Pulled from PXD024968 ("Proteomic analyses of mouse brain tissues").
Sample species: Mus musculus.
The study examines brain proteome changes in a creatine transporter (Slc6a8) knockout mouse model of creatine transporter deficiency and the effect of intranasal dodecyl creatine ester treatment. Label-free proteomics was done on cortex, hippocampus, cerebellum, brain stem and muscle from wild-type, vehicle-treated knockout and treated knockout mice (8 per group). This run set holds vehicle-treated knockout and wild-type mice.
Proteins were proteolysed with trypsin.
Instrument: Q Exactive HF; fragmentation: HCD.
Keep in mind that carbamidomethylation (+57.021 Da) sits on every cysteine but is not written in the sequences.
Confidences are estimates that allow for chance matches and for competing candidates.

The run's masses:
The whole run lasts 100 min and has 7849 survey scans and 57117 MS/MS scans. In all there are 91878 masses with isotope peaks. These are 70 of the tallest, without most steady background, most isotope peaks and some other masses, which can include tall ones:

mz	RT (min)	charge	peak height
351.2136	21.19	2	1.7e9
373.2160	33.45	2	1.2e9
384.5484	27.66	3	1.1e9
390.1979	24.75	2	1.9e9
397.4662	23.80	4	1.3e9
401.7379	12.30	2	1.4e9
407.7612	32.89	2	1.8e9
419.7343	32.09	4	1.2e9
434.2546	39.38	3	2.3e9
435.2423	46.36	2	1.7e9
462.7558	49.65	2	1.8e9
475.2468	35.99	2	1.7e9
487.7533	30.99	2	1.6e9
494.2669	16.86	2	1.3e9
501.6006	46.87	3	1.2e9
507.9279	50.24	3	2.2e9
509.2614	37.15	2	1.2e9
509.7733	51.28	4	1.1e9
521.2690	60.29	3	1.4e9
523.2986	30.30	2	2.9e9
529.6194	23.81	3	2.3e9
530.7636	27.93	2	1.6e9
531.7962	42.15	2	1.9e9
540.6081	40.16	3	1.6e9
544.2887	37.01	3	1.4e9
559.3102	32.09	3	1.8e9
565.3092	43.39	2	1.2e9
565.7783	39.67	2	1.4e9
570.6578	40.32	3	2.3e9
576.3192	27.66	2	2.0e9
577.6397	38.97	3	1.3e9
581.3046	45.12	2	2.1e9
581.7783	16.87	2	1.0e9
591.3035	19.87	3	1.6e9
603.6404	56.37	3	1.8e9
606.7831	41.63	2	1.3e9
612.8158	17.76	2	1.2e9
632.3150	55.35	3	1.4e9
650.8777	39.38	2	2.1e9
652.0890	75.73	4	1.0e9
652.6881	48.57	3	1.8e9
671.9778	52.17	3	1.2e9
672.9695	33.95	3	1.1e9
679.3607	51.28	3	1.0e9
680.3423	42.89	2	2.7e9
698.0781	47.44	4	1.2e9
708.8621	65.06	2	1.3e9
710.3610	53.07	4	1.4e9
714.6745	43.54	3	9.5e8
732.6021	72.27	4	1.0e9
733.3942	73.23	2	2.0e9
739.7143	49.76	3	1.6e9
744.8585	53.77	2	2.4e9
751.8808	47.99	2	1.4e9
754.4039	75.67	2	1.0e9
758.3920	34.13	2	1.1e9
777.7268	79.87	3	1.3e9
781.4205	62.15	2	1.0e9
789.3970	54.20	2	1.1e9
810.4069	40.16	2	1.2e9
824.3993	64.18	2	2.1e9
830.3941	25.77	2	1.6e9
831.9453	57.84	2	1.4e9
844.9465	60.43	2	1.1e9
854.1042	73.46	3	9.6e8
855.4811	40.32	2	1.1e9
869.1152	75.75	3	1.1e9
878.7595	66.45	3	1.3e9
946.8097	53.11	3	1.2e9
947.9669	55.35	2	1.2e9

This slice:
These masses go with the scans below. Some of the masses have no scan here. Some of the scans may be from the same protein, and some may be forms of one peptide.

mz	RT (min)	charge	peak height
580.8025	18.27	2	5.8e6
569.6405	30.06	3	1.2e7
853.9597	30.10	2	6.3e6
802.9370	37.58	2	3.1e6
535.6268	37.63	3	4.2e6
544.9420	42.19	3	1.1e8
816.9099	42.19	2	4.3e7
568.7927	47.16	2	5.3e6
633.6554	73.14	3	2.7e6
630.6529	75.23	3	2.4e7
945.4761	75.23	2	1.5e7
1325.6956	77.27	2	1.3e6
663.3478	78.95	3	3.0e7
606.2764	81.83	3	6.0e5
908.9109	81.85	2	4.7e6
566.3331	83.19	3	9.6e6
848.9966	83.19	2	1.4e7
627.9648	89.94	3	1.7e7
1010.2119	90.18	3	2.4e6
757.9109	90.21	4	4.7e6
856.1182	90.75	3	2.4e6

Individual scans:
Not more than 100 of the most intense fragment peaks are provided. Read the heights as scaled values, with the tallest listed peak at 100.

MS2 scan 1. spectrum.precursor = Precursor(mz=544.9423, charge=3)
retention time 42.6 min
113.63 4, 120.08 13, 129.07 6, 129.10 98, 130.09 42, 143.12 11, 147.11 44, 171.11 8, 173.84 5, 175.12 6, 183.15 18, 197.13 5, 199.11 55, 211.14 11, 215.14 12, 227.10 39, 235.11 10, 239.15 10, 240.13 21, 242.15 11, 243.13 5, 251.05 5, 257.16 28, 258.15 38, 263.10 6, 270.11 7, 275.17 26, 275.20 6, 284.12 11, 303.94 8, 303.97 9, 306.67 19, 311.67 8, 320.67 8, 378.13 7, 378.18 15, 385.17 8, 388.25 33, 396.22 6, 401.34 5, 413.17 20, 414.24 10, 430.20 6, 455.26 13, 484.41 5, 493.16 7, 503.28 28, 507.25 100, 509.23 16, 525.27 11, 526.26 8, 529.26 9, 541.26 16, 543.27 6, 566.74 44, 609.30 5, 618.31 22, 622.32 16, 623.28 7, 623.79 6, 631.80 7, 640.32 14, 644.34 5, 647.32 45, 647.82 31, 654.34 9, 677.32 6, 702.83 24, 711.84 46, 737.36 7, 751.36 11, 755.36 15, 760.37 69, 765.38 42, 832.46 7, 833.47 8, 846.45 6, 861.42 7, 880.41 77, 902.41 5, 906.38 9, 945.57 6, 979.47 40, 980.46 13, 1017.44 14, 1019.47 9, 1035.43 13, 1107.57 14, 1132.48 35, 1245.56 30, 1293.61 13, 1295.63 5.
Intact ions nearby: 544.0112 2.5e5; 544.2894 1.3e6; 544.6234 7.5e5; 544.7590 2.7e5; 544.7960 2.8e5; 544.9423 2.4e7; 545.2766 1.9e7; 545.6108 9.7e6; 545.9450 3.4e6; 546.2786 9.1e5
Identified fragments: 147.11 (y1 +K) | 275.17 (y2 +Q) | 388.25 (y3 +I) | 503.28 (y4 +D) | 618.31 (y5 +D) | 765.38 (y6 +F) | 880.41 (y7 +D) | 979.47 (y8 +V) | 1107.57 (y9 +K) | 1293.61 (y11 +GE) | 647.32 (y11^2) | 711.84 (y12^2 +E) | 760.37 (y13^2 +P) | 507.25 (y13^3) | 211.14 (b2 +IP) | 654.34 (b6) | 1245.56 (b11) | 623.28 (b11^2) | 129.10 (y1-18) | 130.09 (y1-17) | 257.16 (y2-18) | 258.15 (y2-17) | 702.83 (y12-18^2) | 751.36 (y13-18^2) | 183.15 (a2) | 199.11 (PE-28 internal) | 227.10 (PE internal) | 235.11 (DF-28 internal) | 242.15 (IQ internal) | 263.10 (DF internal) | 284.12 (PEG internal) | 378.13 (DFD internal) | 413.17 (PEGE internal) | 414.24 (GEKV internal) | 493.16 (DFDD internal) | 541.26 (PEGEK internal) | 120.08 (F immonium)
Putative peptide: IPEGEKVDFDDIQK
Certainty: 99%

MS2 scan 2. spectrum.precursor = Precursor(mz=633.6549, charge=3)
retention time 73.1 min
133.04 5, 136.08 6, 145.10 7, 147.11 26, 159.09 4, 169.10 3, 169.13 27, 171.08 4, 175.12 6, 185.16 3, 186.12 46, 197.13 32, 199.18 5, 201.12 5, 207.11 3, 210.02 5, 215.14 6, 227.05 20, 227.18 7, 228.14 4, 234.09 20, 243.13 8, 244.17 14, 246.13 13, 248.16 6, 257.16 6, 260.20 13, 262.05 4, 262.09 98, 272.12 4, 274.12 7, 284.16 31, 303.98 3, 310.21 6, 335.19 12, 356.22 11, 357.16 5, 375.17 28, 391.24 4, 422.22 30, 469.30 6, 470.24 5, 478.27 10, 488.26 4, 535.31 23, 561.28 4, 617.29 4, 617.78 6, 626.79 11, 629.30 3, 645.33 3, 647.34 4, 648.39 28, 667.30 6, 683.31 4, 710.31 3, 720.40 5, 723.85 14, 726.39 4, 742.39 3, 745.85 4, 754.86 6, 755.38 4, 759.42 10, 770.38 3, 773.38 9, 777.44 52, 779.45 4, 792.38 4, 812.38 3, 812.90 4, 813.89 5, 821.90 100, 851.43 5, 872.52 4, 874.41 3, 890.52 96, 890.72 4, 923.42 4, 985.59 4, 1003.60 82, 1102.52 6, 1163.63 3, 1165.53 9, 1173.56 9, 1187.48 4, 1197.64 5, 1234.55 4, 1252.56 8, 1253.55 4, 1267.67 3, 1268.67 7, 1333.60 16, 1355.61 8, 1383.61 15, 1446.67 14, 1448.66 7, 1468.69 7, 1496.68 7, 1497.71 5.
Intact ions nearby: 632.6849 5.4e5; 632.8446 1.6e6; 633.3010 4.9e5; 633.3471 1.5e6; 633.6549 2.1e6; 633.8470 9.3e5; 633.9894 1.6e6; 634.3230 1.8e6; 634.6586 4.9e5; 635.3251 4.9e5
Identified fragments: 147.11 (y1 +K) | 260.20 (y2 +I) | 391.24 (y3 +M) | 478.27 (y4 +S) | 629.30 (y5 +E[+21.9819]) | 742.39 (y6 +L) | 1102.52 (y9 +TQM) | 1173.56 (y10 +A) | 1333.60 (y11 +C) | 667.30 (y11^2) | 1446.67 (y12 +I) | 723.85 (y12^2) | 773.38 (y13^2 +V) | 821.90 (y14^2 +P) | 257.16 (b3 +AGK) | 726.39 (b7) | 754.86 (b14^2) | 812.90 (y14-18^2) | 169.10 (b4-17^2) | 745.85 (b14-18^2) | 310.21 (PVI internal) | 470.24 (PVIC internal) | 133.04 (C(cam) immonium)
Putative peptide: AGKPVICATQMLESMIK with a sodium ion in place of a proton (+21.982 Da) (unlocalised)
Certainty: 90%

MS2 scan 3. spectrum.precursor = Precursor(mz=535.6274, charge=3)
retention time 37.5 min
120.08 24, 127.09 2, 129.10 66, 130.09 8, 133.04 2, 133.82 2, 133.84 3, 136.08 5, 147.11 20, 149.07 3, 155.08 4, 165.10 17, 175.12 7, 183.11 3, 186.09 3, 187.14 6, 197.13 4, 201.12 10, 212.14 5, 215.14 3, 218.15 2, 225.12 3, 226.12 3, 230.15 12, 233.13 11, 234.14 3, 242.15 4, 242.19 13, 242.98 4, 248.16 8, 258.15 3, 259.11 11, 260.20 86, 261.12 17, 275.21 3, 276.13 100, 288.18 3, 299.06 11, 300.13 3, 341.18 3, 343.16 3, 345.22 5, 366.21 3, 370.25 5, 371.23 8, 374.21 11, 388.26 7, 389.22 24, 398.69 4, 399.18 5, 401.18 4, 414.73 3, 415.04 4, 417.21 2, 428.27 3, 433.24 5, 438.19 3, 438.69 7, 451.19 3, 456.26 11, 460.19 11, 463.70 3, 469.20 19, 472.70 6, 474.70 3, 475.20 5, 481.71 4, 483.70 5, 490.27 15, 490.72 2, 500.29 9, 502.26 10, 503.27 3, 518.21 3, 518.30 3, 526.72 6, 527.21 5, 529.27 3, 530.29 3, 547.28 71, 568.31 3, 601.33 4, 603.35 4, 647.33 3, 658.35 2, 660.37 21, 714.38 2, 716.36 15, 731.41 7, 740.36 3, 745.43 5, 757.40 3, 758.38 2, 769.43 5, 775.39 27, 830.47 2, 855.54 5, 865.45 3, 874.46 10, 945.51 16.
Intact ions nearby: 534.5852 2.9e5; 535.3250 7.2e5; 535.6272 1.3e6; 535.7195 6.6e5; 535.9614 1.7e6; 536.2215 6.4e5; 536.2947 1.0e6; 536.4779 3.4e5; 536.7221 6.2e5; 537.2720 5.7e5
Identified fragments: 147.11 (y1 +K) | 248.16 (y2 +T) | 433.24 (y4 +GQ) | 547.28 (y6 +GG) | 660.37 (y7 +I) | 775.39 (y8 +D) | 874.46 (y9 +V) | 230.15 (b2 +TK) | 490.27 (b4 +PY) | 603.35 (b5 +I) | 731.41 (b6 +Q) | 366.21 (b6^2) | 945.51 (b8 +VD) | 129.10 (y1-18) | 130.09 (y1-17) | 529.27 (y6-18) | 758.38 (y8-17) | 212.14 (b2-18) | 714.38 (b6-17) | 300.13 (GGGQ internal) | 343.16 (QVD internal) | 374.21 (PYI internal) | 389.22 (KPY internal) | 502.26 (PYIQ internal) | 601.33 (PYIQV internal) | 716.36 (PYIQVD internal) | 136.08 (Y immonium)
Putative peptide: TKPYIQVDIGGGQTK
Certainty: 99%

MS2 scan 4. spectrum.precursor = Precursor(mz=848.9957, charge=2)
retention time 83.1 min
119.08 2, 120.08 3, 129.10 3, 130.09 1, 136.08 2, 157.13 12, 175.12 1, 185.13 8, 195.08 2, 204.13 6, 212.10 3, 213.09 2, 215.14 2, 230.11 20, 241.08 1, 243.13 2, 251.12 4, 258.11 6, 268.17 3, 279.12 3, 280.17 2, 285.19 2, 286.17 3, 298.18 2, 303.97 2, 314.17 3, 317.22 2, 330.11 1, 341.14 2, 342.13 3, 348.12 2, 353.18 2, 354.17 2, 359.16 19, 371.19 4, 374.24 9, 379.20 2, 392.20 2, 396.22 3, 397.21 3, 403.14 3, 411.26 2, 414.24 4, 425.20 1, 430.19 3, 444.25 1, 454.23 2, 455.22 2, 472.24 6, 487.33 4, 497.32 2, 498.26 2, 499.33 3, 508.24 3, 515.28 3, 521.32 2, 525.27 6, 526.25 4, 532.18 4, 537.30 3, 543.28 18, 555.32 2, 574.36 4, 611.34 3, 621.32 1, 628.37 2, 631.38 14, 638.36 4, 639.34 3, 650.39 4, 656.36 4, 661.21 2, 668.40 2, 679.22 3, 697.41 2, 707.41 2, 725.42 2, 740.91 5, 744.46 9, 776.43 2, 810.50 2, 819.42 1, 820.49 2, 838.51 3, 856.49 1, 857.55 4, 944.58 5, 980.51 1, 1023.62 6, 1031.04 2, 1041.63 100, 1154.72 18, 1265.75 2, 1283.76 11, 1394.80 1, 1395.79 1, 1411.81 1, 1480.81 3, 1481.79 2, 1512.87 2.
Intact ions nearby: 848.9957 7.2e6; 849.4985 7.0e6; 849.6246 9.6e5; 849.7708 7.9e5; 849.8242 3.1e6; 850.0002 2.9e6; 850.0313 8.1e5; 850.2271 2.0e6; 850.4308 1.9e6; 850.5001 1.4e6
Identified fragments: 204.13 (y2 +GK) | 317.22 (y3 +L) | 374.24 (y4 +G) | 487.33 (y5 +I) | 574.36 (y6 +S) | 631.38 (y7 +G) | 744.46 (y8 +L) | 857.55 (y9 +L) | 944.58 (y10 +S) | 1041.63 (y11 +P) | 521.32 (y11^2) | 1154.72 (y12 +L) | 1283.76 (y13 +E) | 1411.81 (y14 +Q) | 1512.87 (y15 +T) | 185.13 (b2 +AI) | 286.17 (b3 +T) | 414.24 (b4 +Q) | 543.28 (b5 +E) | 656.36 (b6 +L) | 129.10 (y1-18) | 130.09 (y1-17) | 1023.62 (y11-18) | 1265.75 (y13-18) | 1394.80 (y14-17) | 697.41 (y14-18^2) | 268.17 (b3-18) | 396.22 (b4-18) | 397.21 (b4-17) | 525.27 (b5-18) | 526.25 (b5-17) | 638.36 (b6-18) | 639.34 (b6-17) | 157.13 (a2) | 515.28 (a5) | 628.37 (a6) | 212.10 (TQ-18 internal) | 215.14 (IT internal) | 230.11 (TQ internal) | 243.13 (EL internal) | 258.11 (QE internal) | 280.17 (LPS-18 internal) | 298.18 (LPS internal) | 341.14 (TQE-18 internal) | 353.18 (QEL-18 internal) | 359.16 (TQE internal) | 371.19 (QEL internal) | 411.26 (LPSL internal) | 472.24 (ITQE internal) | 555.32 (PSLLGS internal)
Putative peptide: AITQELPSLLGSIGLGK
Certainty: 99%

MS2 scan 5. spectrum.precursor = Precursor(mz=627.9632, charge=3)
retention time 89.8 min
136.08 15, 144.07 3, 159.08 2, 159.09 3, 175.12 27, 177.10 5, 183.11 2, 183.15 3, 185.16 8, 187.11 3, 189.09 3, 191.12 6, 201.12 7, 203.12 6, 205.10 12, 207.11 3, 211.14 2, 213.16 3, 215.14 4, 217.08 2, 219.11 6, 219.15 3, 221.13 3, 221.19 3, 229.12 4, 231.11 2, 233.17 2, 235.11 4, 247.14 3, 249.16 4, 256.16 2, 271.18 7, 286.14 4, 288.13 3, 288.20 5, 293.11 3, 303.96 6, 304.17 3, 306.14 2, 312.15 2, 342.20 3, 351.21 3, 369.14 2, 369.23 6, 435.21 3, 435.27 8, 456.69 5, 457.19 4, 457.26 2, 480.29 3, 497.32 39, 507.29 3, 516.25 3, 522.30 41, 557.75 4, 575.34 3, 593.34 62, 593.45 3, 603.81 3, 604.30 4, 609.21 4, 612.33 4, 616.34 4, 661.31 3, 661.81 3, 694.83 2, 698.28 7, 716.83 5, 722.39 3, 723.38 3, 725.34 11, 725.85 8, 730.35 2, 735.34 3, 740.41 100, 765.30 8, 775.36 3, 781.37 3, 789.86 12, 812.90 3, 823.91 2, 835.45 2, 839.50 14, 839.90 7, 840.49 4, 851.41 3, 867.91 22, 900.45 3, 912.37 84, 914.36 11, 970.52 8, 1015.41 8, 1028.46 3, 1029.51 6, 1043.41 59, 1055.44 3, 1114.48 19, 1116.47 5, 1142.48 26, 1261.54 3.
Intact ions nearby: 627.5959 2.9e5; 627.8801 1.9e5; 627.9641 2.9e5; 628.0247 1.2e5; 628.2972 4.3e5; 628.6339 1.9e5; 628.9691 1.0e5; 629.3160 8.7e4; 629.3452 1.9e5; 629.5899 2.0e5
Identified fragments: 175.12 (y1 +R) | 288.20 (y2 +I) | 435.27 (y3 +F) | 522.30 (y4 +S) | 593.34 (y5 +A) | 740.41 (y6 +F) | 970.52 (y8 +MV) | 603.81 (y10^2 +VD[+21.9819]) | 661.31 (y11^2 +D) | 725.34 (y12^2 +Q) | 789.86 (y13^2 +E) | 867.91 (y15^2 +GV) | 205.10 (b2 +FG) | 304.17 (b3 +V) | 775.36 (b7) | 912.37 (b8 +D[+21.9819]) | 1043.41 (b9 +M) | 1142.48 (b10 +V) | 271.18 (y2-17) | 575.34 (y5-18) | 722.39 (y6-18) | 723.38 (y6-17) | 716.83 (y12-17^2) | 177.10 (a2) | 1015.41 (a9) | 1114.48 (a10) | 159.08 (AS internal) | 191.12 (FA-28 internal) | 201.12 (VE-28 internal) | 203.12 (MV-28 internal) | 207.11 (SF-28 internal) | 219.11 (FA internal) | 219.15 (VF-28 internal) | 229.12 (VE internal) | 231.11 (MV internal) | 235.11 (SF internal) | 247.14 (VF internal) | 286.14 (GVE internal) | 288.13 (FAS-18 internal) | 306.14 (FAS internal) | 661.81 (y11^2 iso1)
Putative peptide: FGVEQDVDMVFASFIR with a sodium ion in place of a proton (+21.982 Da); the site is not settled
Certainty: 90%

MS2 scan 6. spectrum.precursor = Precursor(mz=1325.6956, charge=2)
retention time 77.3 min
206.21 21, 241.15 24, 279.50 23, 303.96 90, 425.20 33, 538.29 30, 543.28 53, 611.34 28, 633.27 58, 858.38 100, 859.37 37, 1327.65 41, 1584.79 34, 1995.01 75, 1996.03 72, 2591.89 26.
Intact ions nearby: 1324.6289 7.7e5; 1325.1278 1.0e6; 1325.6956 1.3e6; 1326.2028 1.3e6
Against scan 4, the neutral mass is about 953.40 Da heavier. Shared peaks include scan 4's b5. Moved by the same mass: that scan's y4 to 1327.65 (y13 here), y7 to 1584.79 (y16 here).
Identified fragments: 633.27 (y5) | 858.38 (y8 +PGA) | 1327.65 (y13) | 1584.79 (y16 +GSI) | 543.28 (b5)
Putative peptide: AITQELPSLLGSIGLGKNPGAPNCDK
Certainty: 60%

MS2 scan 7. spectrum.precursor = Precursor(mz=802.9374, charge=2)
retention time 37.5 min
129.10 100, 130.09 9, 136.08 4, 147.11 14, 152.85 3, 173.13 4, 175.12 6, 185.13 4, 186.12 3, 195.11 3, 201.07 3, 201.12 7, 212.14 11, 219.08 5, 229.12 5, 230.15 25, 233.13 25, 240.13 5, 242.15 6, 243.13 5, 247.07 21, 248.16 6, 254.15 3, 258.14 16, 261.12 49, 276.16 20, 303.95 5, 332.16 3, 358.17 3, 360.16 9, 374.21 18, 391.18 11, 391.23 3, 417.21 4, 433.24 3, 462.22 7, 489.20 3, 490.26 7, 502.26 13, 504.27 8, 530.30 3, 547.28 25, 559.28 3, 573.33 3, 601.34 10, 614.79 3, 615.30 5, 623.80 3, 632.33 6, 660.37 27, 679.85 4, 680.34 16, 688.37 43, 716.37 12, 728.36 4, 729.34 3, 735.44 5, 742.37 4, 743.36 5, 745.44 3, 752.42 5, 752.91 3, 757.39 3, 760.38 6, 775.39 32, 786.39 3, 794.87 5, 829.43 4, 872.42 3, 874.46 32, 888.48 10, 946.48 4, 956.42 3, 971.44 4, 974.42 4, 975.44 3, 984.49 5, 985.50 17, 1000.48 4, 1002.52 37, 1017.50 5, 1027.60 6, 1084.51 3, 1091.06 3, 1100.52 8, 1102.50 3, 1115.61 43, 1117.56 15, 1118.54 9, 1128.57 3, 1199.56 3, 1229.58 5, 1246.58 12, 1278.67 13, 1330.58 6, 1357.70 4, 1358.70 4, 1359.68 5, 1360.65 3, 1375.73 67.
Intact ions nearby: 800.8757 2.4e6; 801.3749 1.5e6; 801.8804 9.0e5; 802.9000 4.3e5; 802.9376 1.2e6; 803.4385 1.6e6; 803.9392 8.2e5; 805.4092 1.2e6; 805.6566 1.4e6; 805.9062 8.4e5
The same neutral mass as scan 3, in a different charge state and at about the same time. The peaks in common include that scan's b4, y1, y2, y4, y6, y7, y8 and y9.
Identified fragments: 147.11 (y1 +K) | 248.16 (y2 +T) | 433.24 (y4 +GQ) | 547.28 (y6 +GG) | 660.37 (y7 +I) | 775.39 (y8 +D) | 874.46 (y9 +V) | 1002.52 (y10 +Q) | 1278.67 (y12 +YI) | 1375.73 (y13 +P) | 688.37 (y13^2) | 752.42 (y14^2 +K) | 230.15 (b2 +TK) | 490.26 (b4 +PY) | 1115.61 (b10) | 1357.70 (b13 +GGQ) | 129.10 (y1-18) | 130.09 (y1-17) | 757.39 (y8-18) | 985.50 (y10-17) | 1358.70 (y13-17) | 679.85 (y13-17^2) | 212.14 (b2-18) | 201.12 (DI-28 internal) | 229.12 (DI internal) | 233.13 (PY-28 internal) | 242.15 (IQ internal) | 261.12 (PY internal) | 374.21 (PYI internal) | 502.26 (PYIQ internal) | 716.37 (PYIQVD internal) | 136.08 (Y immonium)
Putative peptide: TKPYIQVDIGGGQTK
Certainty: 99%

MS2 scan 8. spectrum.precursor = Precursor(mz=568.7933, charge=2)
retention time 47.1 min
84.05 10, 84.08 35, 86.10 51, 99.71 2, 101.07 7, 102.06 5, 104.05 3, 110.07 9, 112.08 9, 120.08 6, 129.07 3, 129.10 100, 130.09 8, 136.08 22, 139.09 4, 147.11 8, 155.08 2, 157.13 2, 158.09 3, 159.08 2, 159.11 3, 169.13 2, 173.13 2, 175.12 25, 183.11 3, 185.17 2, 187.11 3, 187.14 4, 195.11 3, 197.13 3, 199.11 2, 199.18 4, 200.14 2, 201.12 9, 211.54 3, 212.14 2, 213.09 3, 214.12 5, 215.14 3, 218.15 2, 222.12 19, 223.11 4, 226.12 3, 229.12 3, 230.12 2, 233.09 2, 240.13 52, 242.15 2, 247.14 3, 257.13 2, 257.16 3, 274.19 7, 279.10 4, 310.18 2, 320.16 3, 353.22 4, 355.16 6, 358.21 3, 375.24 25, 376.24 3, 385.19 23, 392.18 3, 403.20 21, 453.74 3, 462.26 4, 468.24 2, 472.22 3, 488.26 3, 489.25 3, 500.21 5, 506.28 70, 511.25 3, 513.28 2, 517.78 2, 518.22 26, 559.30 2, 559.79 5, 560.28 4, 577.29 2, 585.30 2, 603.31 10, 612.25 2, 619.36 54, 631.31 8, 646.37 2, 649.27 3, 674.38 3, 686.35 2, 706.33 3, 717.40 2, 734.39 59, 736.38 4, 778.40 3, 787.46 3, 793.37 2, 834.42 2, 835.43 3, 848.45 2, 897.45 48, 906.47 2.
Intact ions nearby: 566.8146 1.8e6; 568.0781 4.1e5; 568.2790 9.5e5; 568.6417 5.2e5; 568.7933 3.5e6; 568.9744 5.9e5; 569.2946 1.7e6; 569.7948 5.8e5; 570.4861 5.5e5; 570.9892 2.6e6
Identified fragments: 175.12 (y1 +R) | 274.19 (y2 +V) | 506.28 (y4 +MT) | 619.36 (y5 +I) | 734.39 (y6 +D) | 897.45 (y7 +Y) | 240.13 (b2 +[-17.0265]-QK) | 403.20 (b3 +Y) | 518.22 (b4 +D) | 631.31 (b5 +I) | 158.09 (y1-17) | 257.16 (y2-17) | 358.21 (y3-17) | 488.26 (y4-18) | 489.25 (y4-17) | 222.12 (b2-18) | 223.11 (b2-17) | 385.19 (b3-18) | 500.21 (b4-18) | 84.05 (a1) | 212.14 (a2) | 603.31 (a5) | 559.79 (precursor-18^2) | 560.28 (precursor-17^2) | 173.13 (TV-28 internal) | 183.11 (TV-18 internal) | 201.12 (TV internal) | 229.12 (DI internal) | 233.09 (MT internal) | 279.10 (YD internal) | 392.18 (YDI internal) | 84.08 (K-17 immonium) | 86.10 (L/I immonium) | 101.07 (Q immonium) | 104.05 (M immonium) | 136.08 (Y immonium)
Putative peptide: [-17.0265]-QKYDIMTVR
Certainty: 99%

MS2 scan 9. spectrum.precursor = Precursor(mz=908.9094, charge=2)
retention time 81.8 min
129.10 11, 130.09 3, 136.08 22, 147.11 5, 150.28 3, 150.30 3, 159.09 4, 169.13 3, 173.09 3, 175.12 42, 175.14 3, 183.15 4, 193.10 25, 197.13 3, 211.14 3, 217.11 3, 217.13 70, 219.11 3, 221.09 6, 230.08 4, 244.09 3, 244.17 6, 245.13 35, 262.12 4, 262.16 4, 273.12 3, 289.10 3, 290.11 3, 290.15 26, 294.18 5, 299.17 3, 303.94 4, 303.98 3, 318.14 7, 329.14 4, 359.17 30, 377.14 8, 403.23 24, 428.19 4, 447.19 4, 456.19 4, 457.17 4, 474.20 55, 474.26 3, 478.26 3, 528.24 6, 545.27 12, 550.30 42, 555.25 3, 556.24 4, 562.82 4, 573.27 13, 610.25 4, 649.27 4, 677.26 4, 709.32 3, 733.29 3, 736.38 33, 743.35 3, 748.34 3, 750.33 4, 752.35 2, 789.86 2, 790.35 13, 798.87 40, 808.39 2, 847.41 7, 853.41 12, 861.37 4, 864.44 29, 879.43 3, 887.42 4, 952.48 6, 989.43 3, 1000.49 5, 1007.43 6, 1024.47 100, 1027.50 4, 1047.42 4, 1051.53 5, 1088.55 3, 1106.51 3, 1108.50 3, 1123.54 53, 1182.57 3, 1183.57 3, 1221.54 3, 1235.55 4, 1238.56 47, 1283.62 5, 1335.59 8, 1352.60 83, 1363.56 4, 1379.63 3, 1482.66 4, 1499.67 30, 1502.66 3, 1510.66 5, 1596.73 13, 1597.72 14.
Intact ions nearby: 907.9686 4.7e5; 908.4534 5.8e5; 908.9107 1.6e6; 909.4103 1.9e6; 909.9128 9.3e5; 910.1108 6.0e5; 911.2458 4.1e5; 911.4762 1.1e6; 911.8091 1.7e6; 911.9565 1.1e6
Identified fragments: 175.12 (y1 +R) | 290.15 (y2 +D) | 403.23 (y3 +I) | 550.30 (y4 +F) | 736.38 (y5 +W) | 864.44 (y6 +Q) | 1024.47 (y7 +C) | 1123.54 (y8 +V) | 1238.56 (y9 +D) | 1352.60 (y10 +N) | 1499.67 (y11 +F) | 750.33 (y11^2) | 1596.73 (y12 +P) | 798.87 (y12^2) | 221.09 (b2 +GY) | 318.14 (b3 +P) | 273.12 (y2-17) | 847.41 (y6-17) | 1007.43 (y7-17) | 1106.51 (y8-17) | 1221.54 (y9-17) | 789.86 (y12-18^2) | 790.35 (y12-17^2) | 677.26 (b6-17) | 1510.66 (b12-17) | 193.10 (a2) | 217.13 (PF-28 internal) | 230.08 (ND internal) | 245.13 (PF internal) | 262.12 (FN internal) | 289.10 (CQ internal) | 329.14 (NDV internal) | 359.17 (PFN internal) | 377.14 (FND internal) | 474.20 (PFND internal) | 573.27 (PFNDV internal) | 733.29 (PFNDVC internal) | 136.08 (Y immonium) | 159.09 (W immonium)
Putative peptide: GYPFNDVCQWFIDR
Certainty: 99%

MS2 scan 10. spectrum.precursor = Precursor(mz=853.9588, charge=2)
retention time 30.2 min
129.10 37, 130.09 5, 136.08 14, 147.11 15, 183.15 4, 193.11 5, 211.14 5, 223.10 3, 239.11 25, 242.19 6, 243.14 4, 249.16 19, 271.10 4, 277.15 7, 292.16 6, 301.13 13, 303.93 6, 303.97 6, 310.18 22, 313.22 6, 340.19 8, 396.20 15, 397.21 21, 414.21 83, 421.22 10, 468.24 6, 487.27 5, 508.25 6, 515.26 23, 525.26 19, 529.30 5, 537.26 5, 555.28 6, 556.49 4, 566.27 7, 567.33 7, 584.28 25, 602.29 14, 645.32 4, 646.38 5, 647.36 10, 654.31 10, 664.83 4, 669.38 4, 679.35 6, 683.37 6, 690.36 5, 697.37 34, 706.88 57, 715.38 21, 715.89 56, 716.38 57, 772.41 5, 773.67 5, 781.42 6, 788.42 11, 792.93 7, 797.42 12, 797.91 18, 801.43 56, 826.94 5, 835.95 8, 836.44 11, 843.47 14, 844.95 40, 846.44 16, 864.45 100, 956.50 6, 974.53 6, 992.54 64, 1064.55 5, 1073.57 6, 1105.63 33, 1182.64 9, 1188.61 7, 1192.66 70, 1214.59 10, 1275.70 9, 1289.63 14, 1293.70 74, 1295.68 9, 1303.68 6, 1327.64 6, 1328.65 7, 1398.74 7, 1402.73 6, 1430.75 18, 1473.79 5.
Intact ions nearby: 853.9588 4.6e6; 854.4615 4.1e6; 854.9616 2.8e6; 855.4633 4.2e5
Identified fragments: 147.11 (y1 +K) | 310.18 (y2 +Y) | 397.21 (y3 +S) | 525.26 (y4 +Q) | 654.31 (y5 +E) | 864.45 (y7 +PL) | 992.54 (y8 +K) | 1105.63 (y9 +I) | 1192.66 (y10 +S) | 1293.70 (y11 +T) | 647.36 (y11^2) | 1430.75 (y12 +H) | 715.89 (y12^2) | 797.42 (y13^2 +Y) | 277.15 (b2 +IY) | 414.21 (b3 +H) | 515.26 (b4 +T) | 602.29 (b5 +S) | 715.38 (b6 +I) | 843.47 (b7 +K) | 1182.64 (b10 +PLE) | 129.10 (y1-18) | 130.09 (y1-17) | 292.16 (y2-18) | 508.25 (y4-17) | 846.44 (y7-18) | 974.53 (y8-18) | 1275.70 (y11-18) | 706.88 (y12-18^2) | 788.42 (y13-18^2) | 396.20 (b3-18) | 584.28 (b5-18) | 697.37 (b6-18) | 249.16 (a2) | 487.27 (a4) | 844.95 (precursor-18^2) | 183.15 (PL-28 internal) | 211.14 (PL internal) | 239.11 (HT internal) | 242.19 (IK internal) | 243.14 (LE internal) | 301.13 (YH internal) | 340.19 (PLE internal) | 555.28 (PLEQS internal) | 136.08 (Y immonium) | 716.38 (y12^2 iso1) | 797.91 (y13^2 iso1)
Putative peptide: IYHTSIKPLEQSYK
Certainty: 99%

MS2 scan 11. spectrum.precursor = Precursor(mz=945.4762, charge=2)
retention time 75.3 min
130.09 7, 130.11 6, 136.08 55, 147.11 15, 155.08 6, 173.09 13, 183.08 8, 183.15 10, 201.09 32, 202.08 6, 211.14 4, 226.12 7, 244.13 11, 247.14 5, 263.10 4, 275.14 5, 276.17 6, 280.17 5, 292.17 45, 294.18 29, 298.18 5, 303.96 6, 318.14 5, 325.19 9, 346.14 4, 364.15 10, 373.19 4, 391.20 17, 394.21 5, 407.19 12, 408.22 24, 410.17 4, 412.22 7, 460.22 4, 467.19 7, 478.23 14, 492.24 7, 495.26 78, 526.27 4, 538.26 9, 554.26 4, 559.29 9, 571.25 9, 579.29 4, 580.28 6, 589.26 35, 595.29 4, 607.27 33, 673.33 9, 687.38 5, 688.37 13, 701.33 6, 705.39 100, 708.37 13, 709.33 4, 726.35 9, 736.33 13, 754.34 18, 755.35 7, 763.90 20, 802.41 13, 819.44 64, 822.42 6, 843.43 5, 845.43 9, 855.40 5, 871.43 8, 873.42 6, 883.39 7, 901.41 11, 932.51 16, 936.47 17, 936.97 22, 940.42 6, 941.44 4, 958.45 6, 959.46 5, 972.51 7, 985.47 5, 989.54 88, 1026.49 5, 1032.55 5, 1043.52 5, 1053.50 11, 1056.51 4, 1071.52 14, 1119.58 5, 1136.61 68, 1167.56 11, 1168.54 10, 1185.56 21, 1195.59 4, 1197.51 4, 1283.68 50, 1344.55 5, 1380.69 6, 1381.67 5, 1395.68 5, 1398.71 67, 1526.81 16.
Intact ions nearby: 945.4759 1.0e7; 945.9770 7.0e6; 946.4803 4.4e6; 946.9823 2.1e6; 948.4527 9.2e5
Identified fragments: 147.11 (y1 +K) | 294.18 (y2 +F) | 408.22 (y3 +N) | 495.26 (y4 +S) | 705.39 (y6 +PI) | 819.44 (y7 +N) | 932.51 (y8 +I) | 989.54 (y9 +G) | 1136.61 (y10 +F) | 1283.68 (y11 +F) | 1398.71 (y12 +D) | 1526.81 (y13 +K) | 763.90 (y13^2) | 845.43 (y14^2 +Y) | 201.09 (b2 +EA) | 364.15 (b3 +Y) | 492.24 (b4 +K) | 607.27 (b5 +D) | 754.34 (b6 +F) | 901.41 (b7 +F) | 1071.52 (b9 +GI) | 1185.56 (b10 +N) | 1395.68 (b12 +PI) | 130.09 (y1-17) | 276.17 (y2-18) | 391.20 (y3-17) | 478.23 (y4-17) | 687.38 (y6-18) | 688.37 (y6-17) | 802.41 (y7-17) | 972.51 (y9-17) | 1119.58 (y10-17) | 1380.69 (y12-18) | 1381.67 (y12-17) | 183.08 (b2-18) | 346.14 (b3-18) | 589.26 (b5-18) | 736.33 (b6-18) | 883.39 (b7-18) | 940.42 (b8-18) | 1053.50 (b9-18) | 1168.54 (b10-17) | 173.09 (a2) | 726.35 (a6) | 1043.52 (a9) | 936.47 (precursor-18^2) | 936.97 (precursor-17^2) | 183.15 (PI-28 internal) | 202.08 (SN internal) | 211.14 (PI internal) | 244.13 (KD internal) | 263.10 (DF internal) | 280.17 (PIS-18 internal) | 292.17 (YK internal) | 298.18 (PIS internal) | 325.19 (INP internal) | 407.19 (YKD internal) | 410.17 (DFF internal) | 412.22 (NPIS internal) | 467.19 (DFFG internal) | 554.26 (YKDF internal) | 559.29 (PISNF internal) | 136.08 (Y immonium)
Putative peptide: EAYKDFFGINPISNFK
Certainty: 99%

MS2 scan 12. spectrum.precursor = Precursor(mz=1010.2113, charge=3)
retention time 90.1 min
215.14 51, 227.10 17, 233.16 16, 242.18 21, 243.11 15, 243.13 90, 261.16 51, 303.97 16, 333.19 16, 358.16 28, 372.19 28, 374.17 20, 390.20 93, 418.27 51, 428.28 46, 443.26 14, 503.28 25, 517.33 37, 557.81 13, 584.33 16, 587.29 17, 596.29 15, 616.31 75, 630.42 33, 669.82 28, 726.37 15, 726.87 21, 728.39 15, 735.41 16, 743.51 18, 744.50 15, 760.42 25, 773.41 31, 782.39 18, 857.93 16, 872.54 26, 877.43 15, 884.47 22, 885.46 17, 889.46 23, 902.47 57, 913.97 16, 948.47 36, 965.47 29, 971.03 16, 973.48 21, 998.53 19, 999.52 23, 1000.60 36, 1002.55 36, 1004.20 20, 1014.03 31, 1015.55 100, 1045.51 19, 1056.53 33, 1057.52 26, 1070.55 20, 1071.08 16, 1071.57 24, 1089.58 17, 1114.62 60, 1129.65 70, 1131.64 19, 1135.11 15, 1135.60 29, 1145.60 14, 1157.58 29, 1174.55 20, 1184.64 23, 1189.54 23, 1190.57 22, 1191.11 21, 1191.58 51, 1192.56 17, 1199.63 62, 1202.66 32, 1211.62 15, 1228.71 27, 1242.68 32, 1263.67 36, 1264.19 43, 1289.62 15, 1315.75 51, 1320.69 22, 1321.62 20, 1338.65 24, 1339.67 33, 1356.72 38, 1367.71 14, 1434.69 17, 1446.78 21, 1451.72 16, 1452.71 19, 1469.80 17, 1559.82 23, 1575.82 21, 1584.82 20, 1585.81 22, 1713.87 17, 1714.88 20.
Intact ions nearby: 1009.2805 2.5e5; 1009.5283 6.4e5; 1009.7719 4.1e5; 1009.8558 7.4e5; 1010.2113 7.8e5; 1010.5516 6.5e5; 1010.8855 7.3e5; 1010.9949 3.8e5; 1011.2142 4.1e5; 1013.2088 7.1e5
Identified fragments: 261.16 (y2 +NK) | 773.41 (y6) | 902.47 (y7 +E) | 1015.55 (y8 +I) | 1114.62 (y9 +V) | 557.81 (y9^2) | 1242.68 (y10 +Q) | 1356.72 (y11 +N) | 1469.80 (y12 +L) | 735.41 (y12^2) | 1584.82 (y13 +D) | 1713.87 (y14 +E) | 913.97 (y15^2 +L) | 1014.03 (y17^2 +SL) | 1135.11 (y19^2 +EI) | 1199.63 (y20^2 +E) | 243.13 (b2 +EL) | 390.20 (b3 +F) | 503.28 (b4 +L) | 760.42 (b6 +KE) | 889.46 (b7 +E) | 1002.55 (b8 +I) | 1089.58 (b9 +S) | 1202.66 (b10 +L) | 1315.75 (b11 +L) | 1559.82 (b13 +ED) | 1263.67 (b21^2) | 884.47 (y7-18) | 998.53 (y8-17) | 1191.11 (y20-17^2) | 372.19 (b3-18) | 1071.57 (b9-18) | 1184.64 (b10-18) | 215.14 (a2) | 1004.20 (precursor-18^3) | 242.18 (LK internal) | 243.11 (NQ internal) | 358.16 (LED internal) | 1135.60 (y19^2 iso1) | 1714.88 (y14 iso1)
Putative peptide: ELFLKEEISLLEDLNQVIENRLENK
Certainty: 98%
Probable second peptide in the scan: QFAPIHAEAPEFIEMSVEQEILVTGIK, charge 3, m/z 1009.53; its peaks: 418.27 (y4) | 517.33 (y5) | 1000.60 (y9) | 1129.65 (y10) | 1191.58 (b11) | 1228.71 (y11) | 1338.65 (b12) | 1446.78 (y13) | 1451.72 (b13) | 1575.82 (y14)

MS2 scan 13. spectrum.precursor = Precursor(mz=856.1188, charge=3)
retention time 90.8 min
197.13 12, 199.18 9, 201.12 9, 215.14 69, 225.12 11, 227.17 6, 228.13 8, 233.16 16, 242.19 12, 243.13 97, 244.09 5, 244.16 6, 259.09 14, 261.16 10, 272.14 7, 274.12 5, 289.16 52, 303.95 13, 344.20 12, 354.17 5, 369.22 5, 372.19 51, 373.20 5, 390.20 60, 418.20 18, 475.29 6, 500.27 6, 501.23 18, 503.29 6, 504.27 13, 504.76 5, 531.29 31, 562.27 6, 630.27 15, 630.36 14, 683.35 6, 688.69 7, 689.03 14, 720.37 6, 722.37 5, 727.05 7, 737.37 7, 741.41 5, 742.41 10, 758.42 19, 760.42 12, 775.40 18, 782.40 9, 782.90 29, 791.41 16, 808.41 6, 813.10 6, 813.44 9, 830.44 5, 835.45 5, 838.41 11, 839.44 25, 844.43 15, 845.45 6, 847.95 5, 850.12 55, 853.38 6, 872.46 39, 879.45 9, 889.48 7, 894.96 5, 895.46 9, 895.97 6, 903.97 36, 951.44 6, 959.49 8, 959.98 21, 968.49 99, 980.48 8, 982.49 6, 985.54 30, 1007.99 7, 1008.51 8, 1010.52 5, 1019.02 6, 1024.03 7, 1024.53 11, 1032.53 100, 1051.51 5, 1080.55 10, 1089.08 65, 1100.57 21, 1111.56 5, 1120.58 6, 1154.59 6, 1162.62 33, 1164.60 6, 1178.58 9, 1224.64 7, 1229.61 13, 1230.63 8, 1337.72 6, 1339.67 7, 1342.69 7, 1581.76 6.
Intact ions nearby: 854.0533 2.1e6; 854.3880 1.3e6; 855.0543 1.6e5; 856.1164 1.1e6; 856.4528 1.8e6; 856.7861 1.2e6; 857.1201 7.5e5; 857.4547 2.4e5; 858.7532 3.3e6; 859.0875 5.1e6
Compared with scan 12, this peptide measures about 462.28 Da lighter. Shared peaks include that scan's b2, b3, b4 and b6. Moved by the same mass, divided by the ion's charge: scan 12's y19^2 to 903.97 (y15^2 here), y20^2 to 968.49 (y16^2 here).
Identified fragments: 289.16 (y2 +NR) | 418.20 (y3 +E) | 531.29 (y4 +I) | 630.36 (y5 +V) | 758.42 (y6 +Q) | 872.46 (y7 +N) | 985.54 (y8 +L) | 1100.57 (y9 +D) | 1229.61 (y10 +E) | 1342.69 (y11 +L) | 903.97 (y15^2) | 968.49 (y16^2 +E) | 1032.53 (y17^2 +K) | 1089.08 (y18^2 +L) | 1162.62 (y19^2 +F) | 775.40 (y19^3) | 243.13 (b2 +EL) | 390.20 (b3 +F) | 503.29 (b4 +L) | 760.42 (b6 +KE) | 1024.53 (b8 +E[+21.9819]I) | 1111.56 (b9 +S) | 1224.64 (b10 +L) | 1337.72 (b11 +L) | 791.41 (b13^2 +ED) | 847.95 (b14^2 +L) | 272.14 (y2-17) | 894.96 (y15-18^2) | 895.46 (y15-17^2) | 959.49 (y16-18^2) | 1024.03 (y17-17^2) | 1080.55 (y18-17^2) | 225.12 (b2-18) | 372.19 (b3-18) | 742.41 (b6-18) | 782.40 (b13-18^2) | 782.90 (b13-17^2) | 839.44 (b14-17^2) | 895.97 (b15-18^2) | 959.98 (b16-18^2) | 215.14 (a2) | 475.29 (a4) | 850.12 (precursor-18^3) | 199.18 (LL-28 internal) | 201.12 (IS internal) | 227.17 (LL internal) | 228.13 (LN internal) | 233.16 (LF-28 internal) | 242.19 (LK internal) | 244.09 (EN internal) | 261.16 (LF internal)
Putative peptide: ELFLKEEISLLEDLNQVIENR plus a sodium ion in place of a proton (+21.982 Da), site not determined
Certainty: 90%

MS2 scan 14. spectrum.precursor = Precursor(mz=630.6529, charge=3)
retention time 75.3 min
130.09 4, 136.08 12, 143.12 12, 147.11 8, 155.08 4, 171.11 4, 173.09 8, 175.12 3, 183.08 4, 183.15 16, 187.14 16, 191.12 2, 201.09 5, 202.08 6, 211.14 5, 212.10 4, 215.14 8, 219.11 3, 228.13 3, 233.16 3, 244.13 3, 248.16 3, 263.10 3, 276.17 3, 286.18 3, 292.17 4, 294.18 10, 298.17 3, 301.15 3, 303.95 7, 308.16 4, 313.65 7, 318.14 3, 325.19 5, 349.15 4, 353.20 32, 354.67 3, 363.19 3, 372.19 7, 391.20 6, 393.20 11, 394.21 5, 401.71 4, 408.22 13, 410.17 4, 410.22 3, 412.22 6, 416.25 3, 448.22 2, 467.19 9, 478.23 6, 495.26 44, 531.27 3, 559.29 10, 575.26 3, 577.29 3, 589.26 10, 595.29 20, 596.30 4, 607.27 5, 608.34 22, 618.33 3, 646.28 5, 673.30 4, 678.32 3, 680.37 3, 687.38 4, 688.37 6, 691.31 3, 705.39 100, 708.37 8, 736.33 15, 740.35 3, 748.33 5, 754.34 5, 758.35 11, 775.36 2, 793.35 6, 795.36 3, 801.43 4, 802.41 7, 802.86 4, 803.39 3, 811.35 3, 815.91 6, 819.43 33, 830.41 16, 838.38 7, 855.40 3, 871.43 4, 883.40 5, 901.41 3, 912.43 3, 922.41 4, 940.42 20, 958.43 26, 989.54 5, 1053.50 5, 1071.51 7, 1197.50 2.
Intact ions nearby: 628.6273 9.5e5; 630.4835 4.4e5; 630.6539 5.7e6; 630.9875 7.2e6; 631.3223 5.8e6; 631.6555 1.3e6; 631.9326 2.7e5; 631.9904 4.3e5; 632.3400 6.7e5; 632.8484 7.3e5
Same neutral mass as scan 11, in a different charge state and at about the same time. Recurring here: that scan's b9, y1, y2, y3, y4, y6, y7 and y9.
Identified fragments: 147.11 (y1 +K) | 294.18 (y2 +F) | 408.22 (y3 +N) | 495.26 (y4 +S) | 608.34 (y5 +I) | 705.39 (y6 +P) | 353.20 (y6^2) | 819.43 (y7 +N) | 410.22 (y7^2) | 989.54 (y9 +GI) | 201.09 (b2 +EA) | 607.27 (b5 +YKD) | 754.34 (b6 +F) | 901.41 (b7 +F) | 958.43 (b8 +G) | 1071.51 (b9 +I) | 130.09 (y1-17) | 276.17 (y2-18) | 391.20 (y3-17) | 478.23 (y4-17) | 687.38 (y6-18) | 688.37 (y6-17) | 801.43 (y7-18) | 802.41 (y7-17) | 401.71 (y7-17^2) | 183.08 (b2-18) | 589.26 (b5-18) | 736.33 (b6-18) | 883.40 (b7-18) | 940.42 (b8-18) | 1053.50 (b9-18) | 173.09 (a2) | 143.12 (GI-28 internal) | 171.11 (GI internal) | 183.15 (PI-28 internal) | 202.08 (SN internal) | 211.14 (PI internal) | 212.10 (NP internal) | 228.13 (IN internal) | 244.13 (KD internal) | 263.10 (DF internal) | 292.17 (YK internal) | 298.17 (PIS internal) | 325.19 (INP internal) | 349.15 (SNF internal) | 410.17 (DFF internal) | 412.22 (NPIS internal) | 467.19 (DFFG internal) | 559.29 (PISNF internal) | 136.08 (Y immonium)
Putative peptide: EAYKDFFGINPISNFK
Certainty: 99%

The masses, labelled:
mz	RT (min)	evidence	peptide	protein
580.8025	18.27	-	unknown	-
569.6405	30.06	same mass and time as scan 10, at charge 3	IYHTSIKPLEQSYK	Srl
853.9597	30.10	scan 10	IYHTSIKPLEQSYK	Srl
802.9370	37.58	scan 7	TKPYIQVDIGGGQTK	Hspa5
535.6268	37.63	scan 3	TKPYIQVDIGGGQTK	Hspa5
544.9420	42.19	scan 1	IPEGEKVDFDDIQK	Tnnt3
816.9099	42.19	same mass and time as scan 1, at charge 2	IPEGEKVDFDDIQK	Tnnt3
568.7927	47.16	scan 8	[-17.0265]-QKYDIMTVR	a variant or close relative of Tnnt3
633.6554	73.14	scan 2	AGKPVICATQMLESMIK and a sodium ion in place of a proton (+21.982 Da), position not fixed by the fragments	Pkm
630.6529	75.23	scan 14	EAYKDFFGINPISNFK	Srl
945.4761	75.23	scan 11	EAYKDFFGINPISNFK	Srl
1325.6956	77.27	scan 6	AITQELPSLLGSIGLGKNPGAPNCDK (uncertain)	Srl, if the peptide is right
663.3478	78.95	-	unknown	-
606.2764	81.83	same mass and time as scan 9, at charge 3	GYPFNDVCQWFIDR	Srl
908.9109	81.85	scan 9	GYPFNDVCQWFIDR	Srl
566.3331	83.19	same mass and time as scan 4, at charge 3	AITQELPSLLGSIGLGK	Srl
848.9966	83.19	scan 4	AITQELPSLLGSIGLGK	Srl
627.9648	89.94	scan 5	FGVEQDVDMVFASFIR with a sodium ion in place of a proton (+21.982 Da) (unlocalised)	Pkm
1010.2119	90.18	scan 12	ELFLKEEISLLEDLNQVIENRLENK	Srl
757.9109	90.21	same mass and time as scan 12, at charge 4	ELFLKEEISLLEDLNQVIENRLENK	Srl
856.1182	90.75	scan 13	ELFLKEEISLLEDLNQVIENR with a sodium ion in place of a proton (+21.982 Da); the site is not settled	Srl

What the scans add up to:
- Scans 1 and 8: 2 peptides of Troponin T, fast skeletal muscle (Tnnt3, Q9QZ47) or of its close relatives.
- Scans 2 and 5: 2 peptides of Pyruvate kinase PKM (Pkm, P52480). These scans cover residues 231-246 and 320-336 of its 531 residues.
- Scans 4, 9, 10, 11, 12, 13 and 14: 6 peptides of Sarcalumenin (Srl, Q7TQ48). These scans cover residues 62-75, 203-216, 304-328, 398-413 and 433-449 of its 472 residues. Scan 6 may belong here too.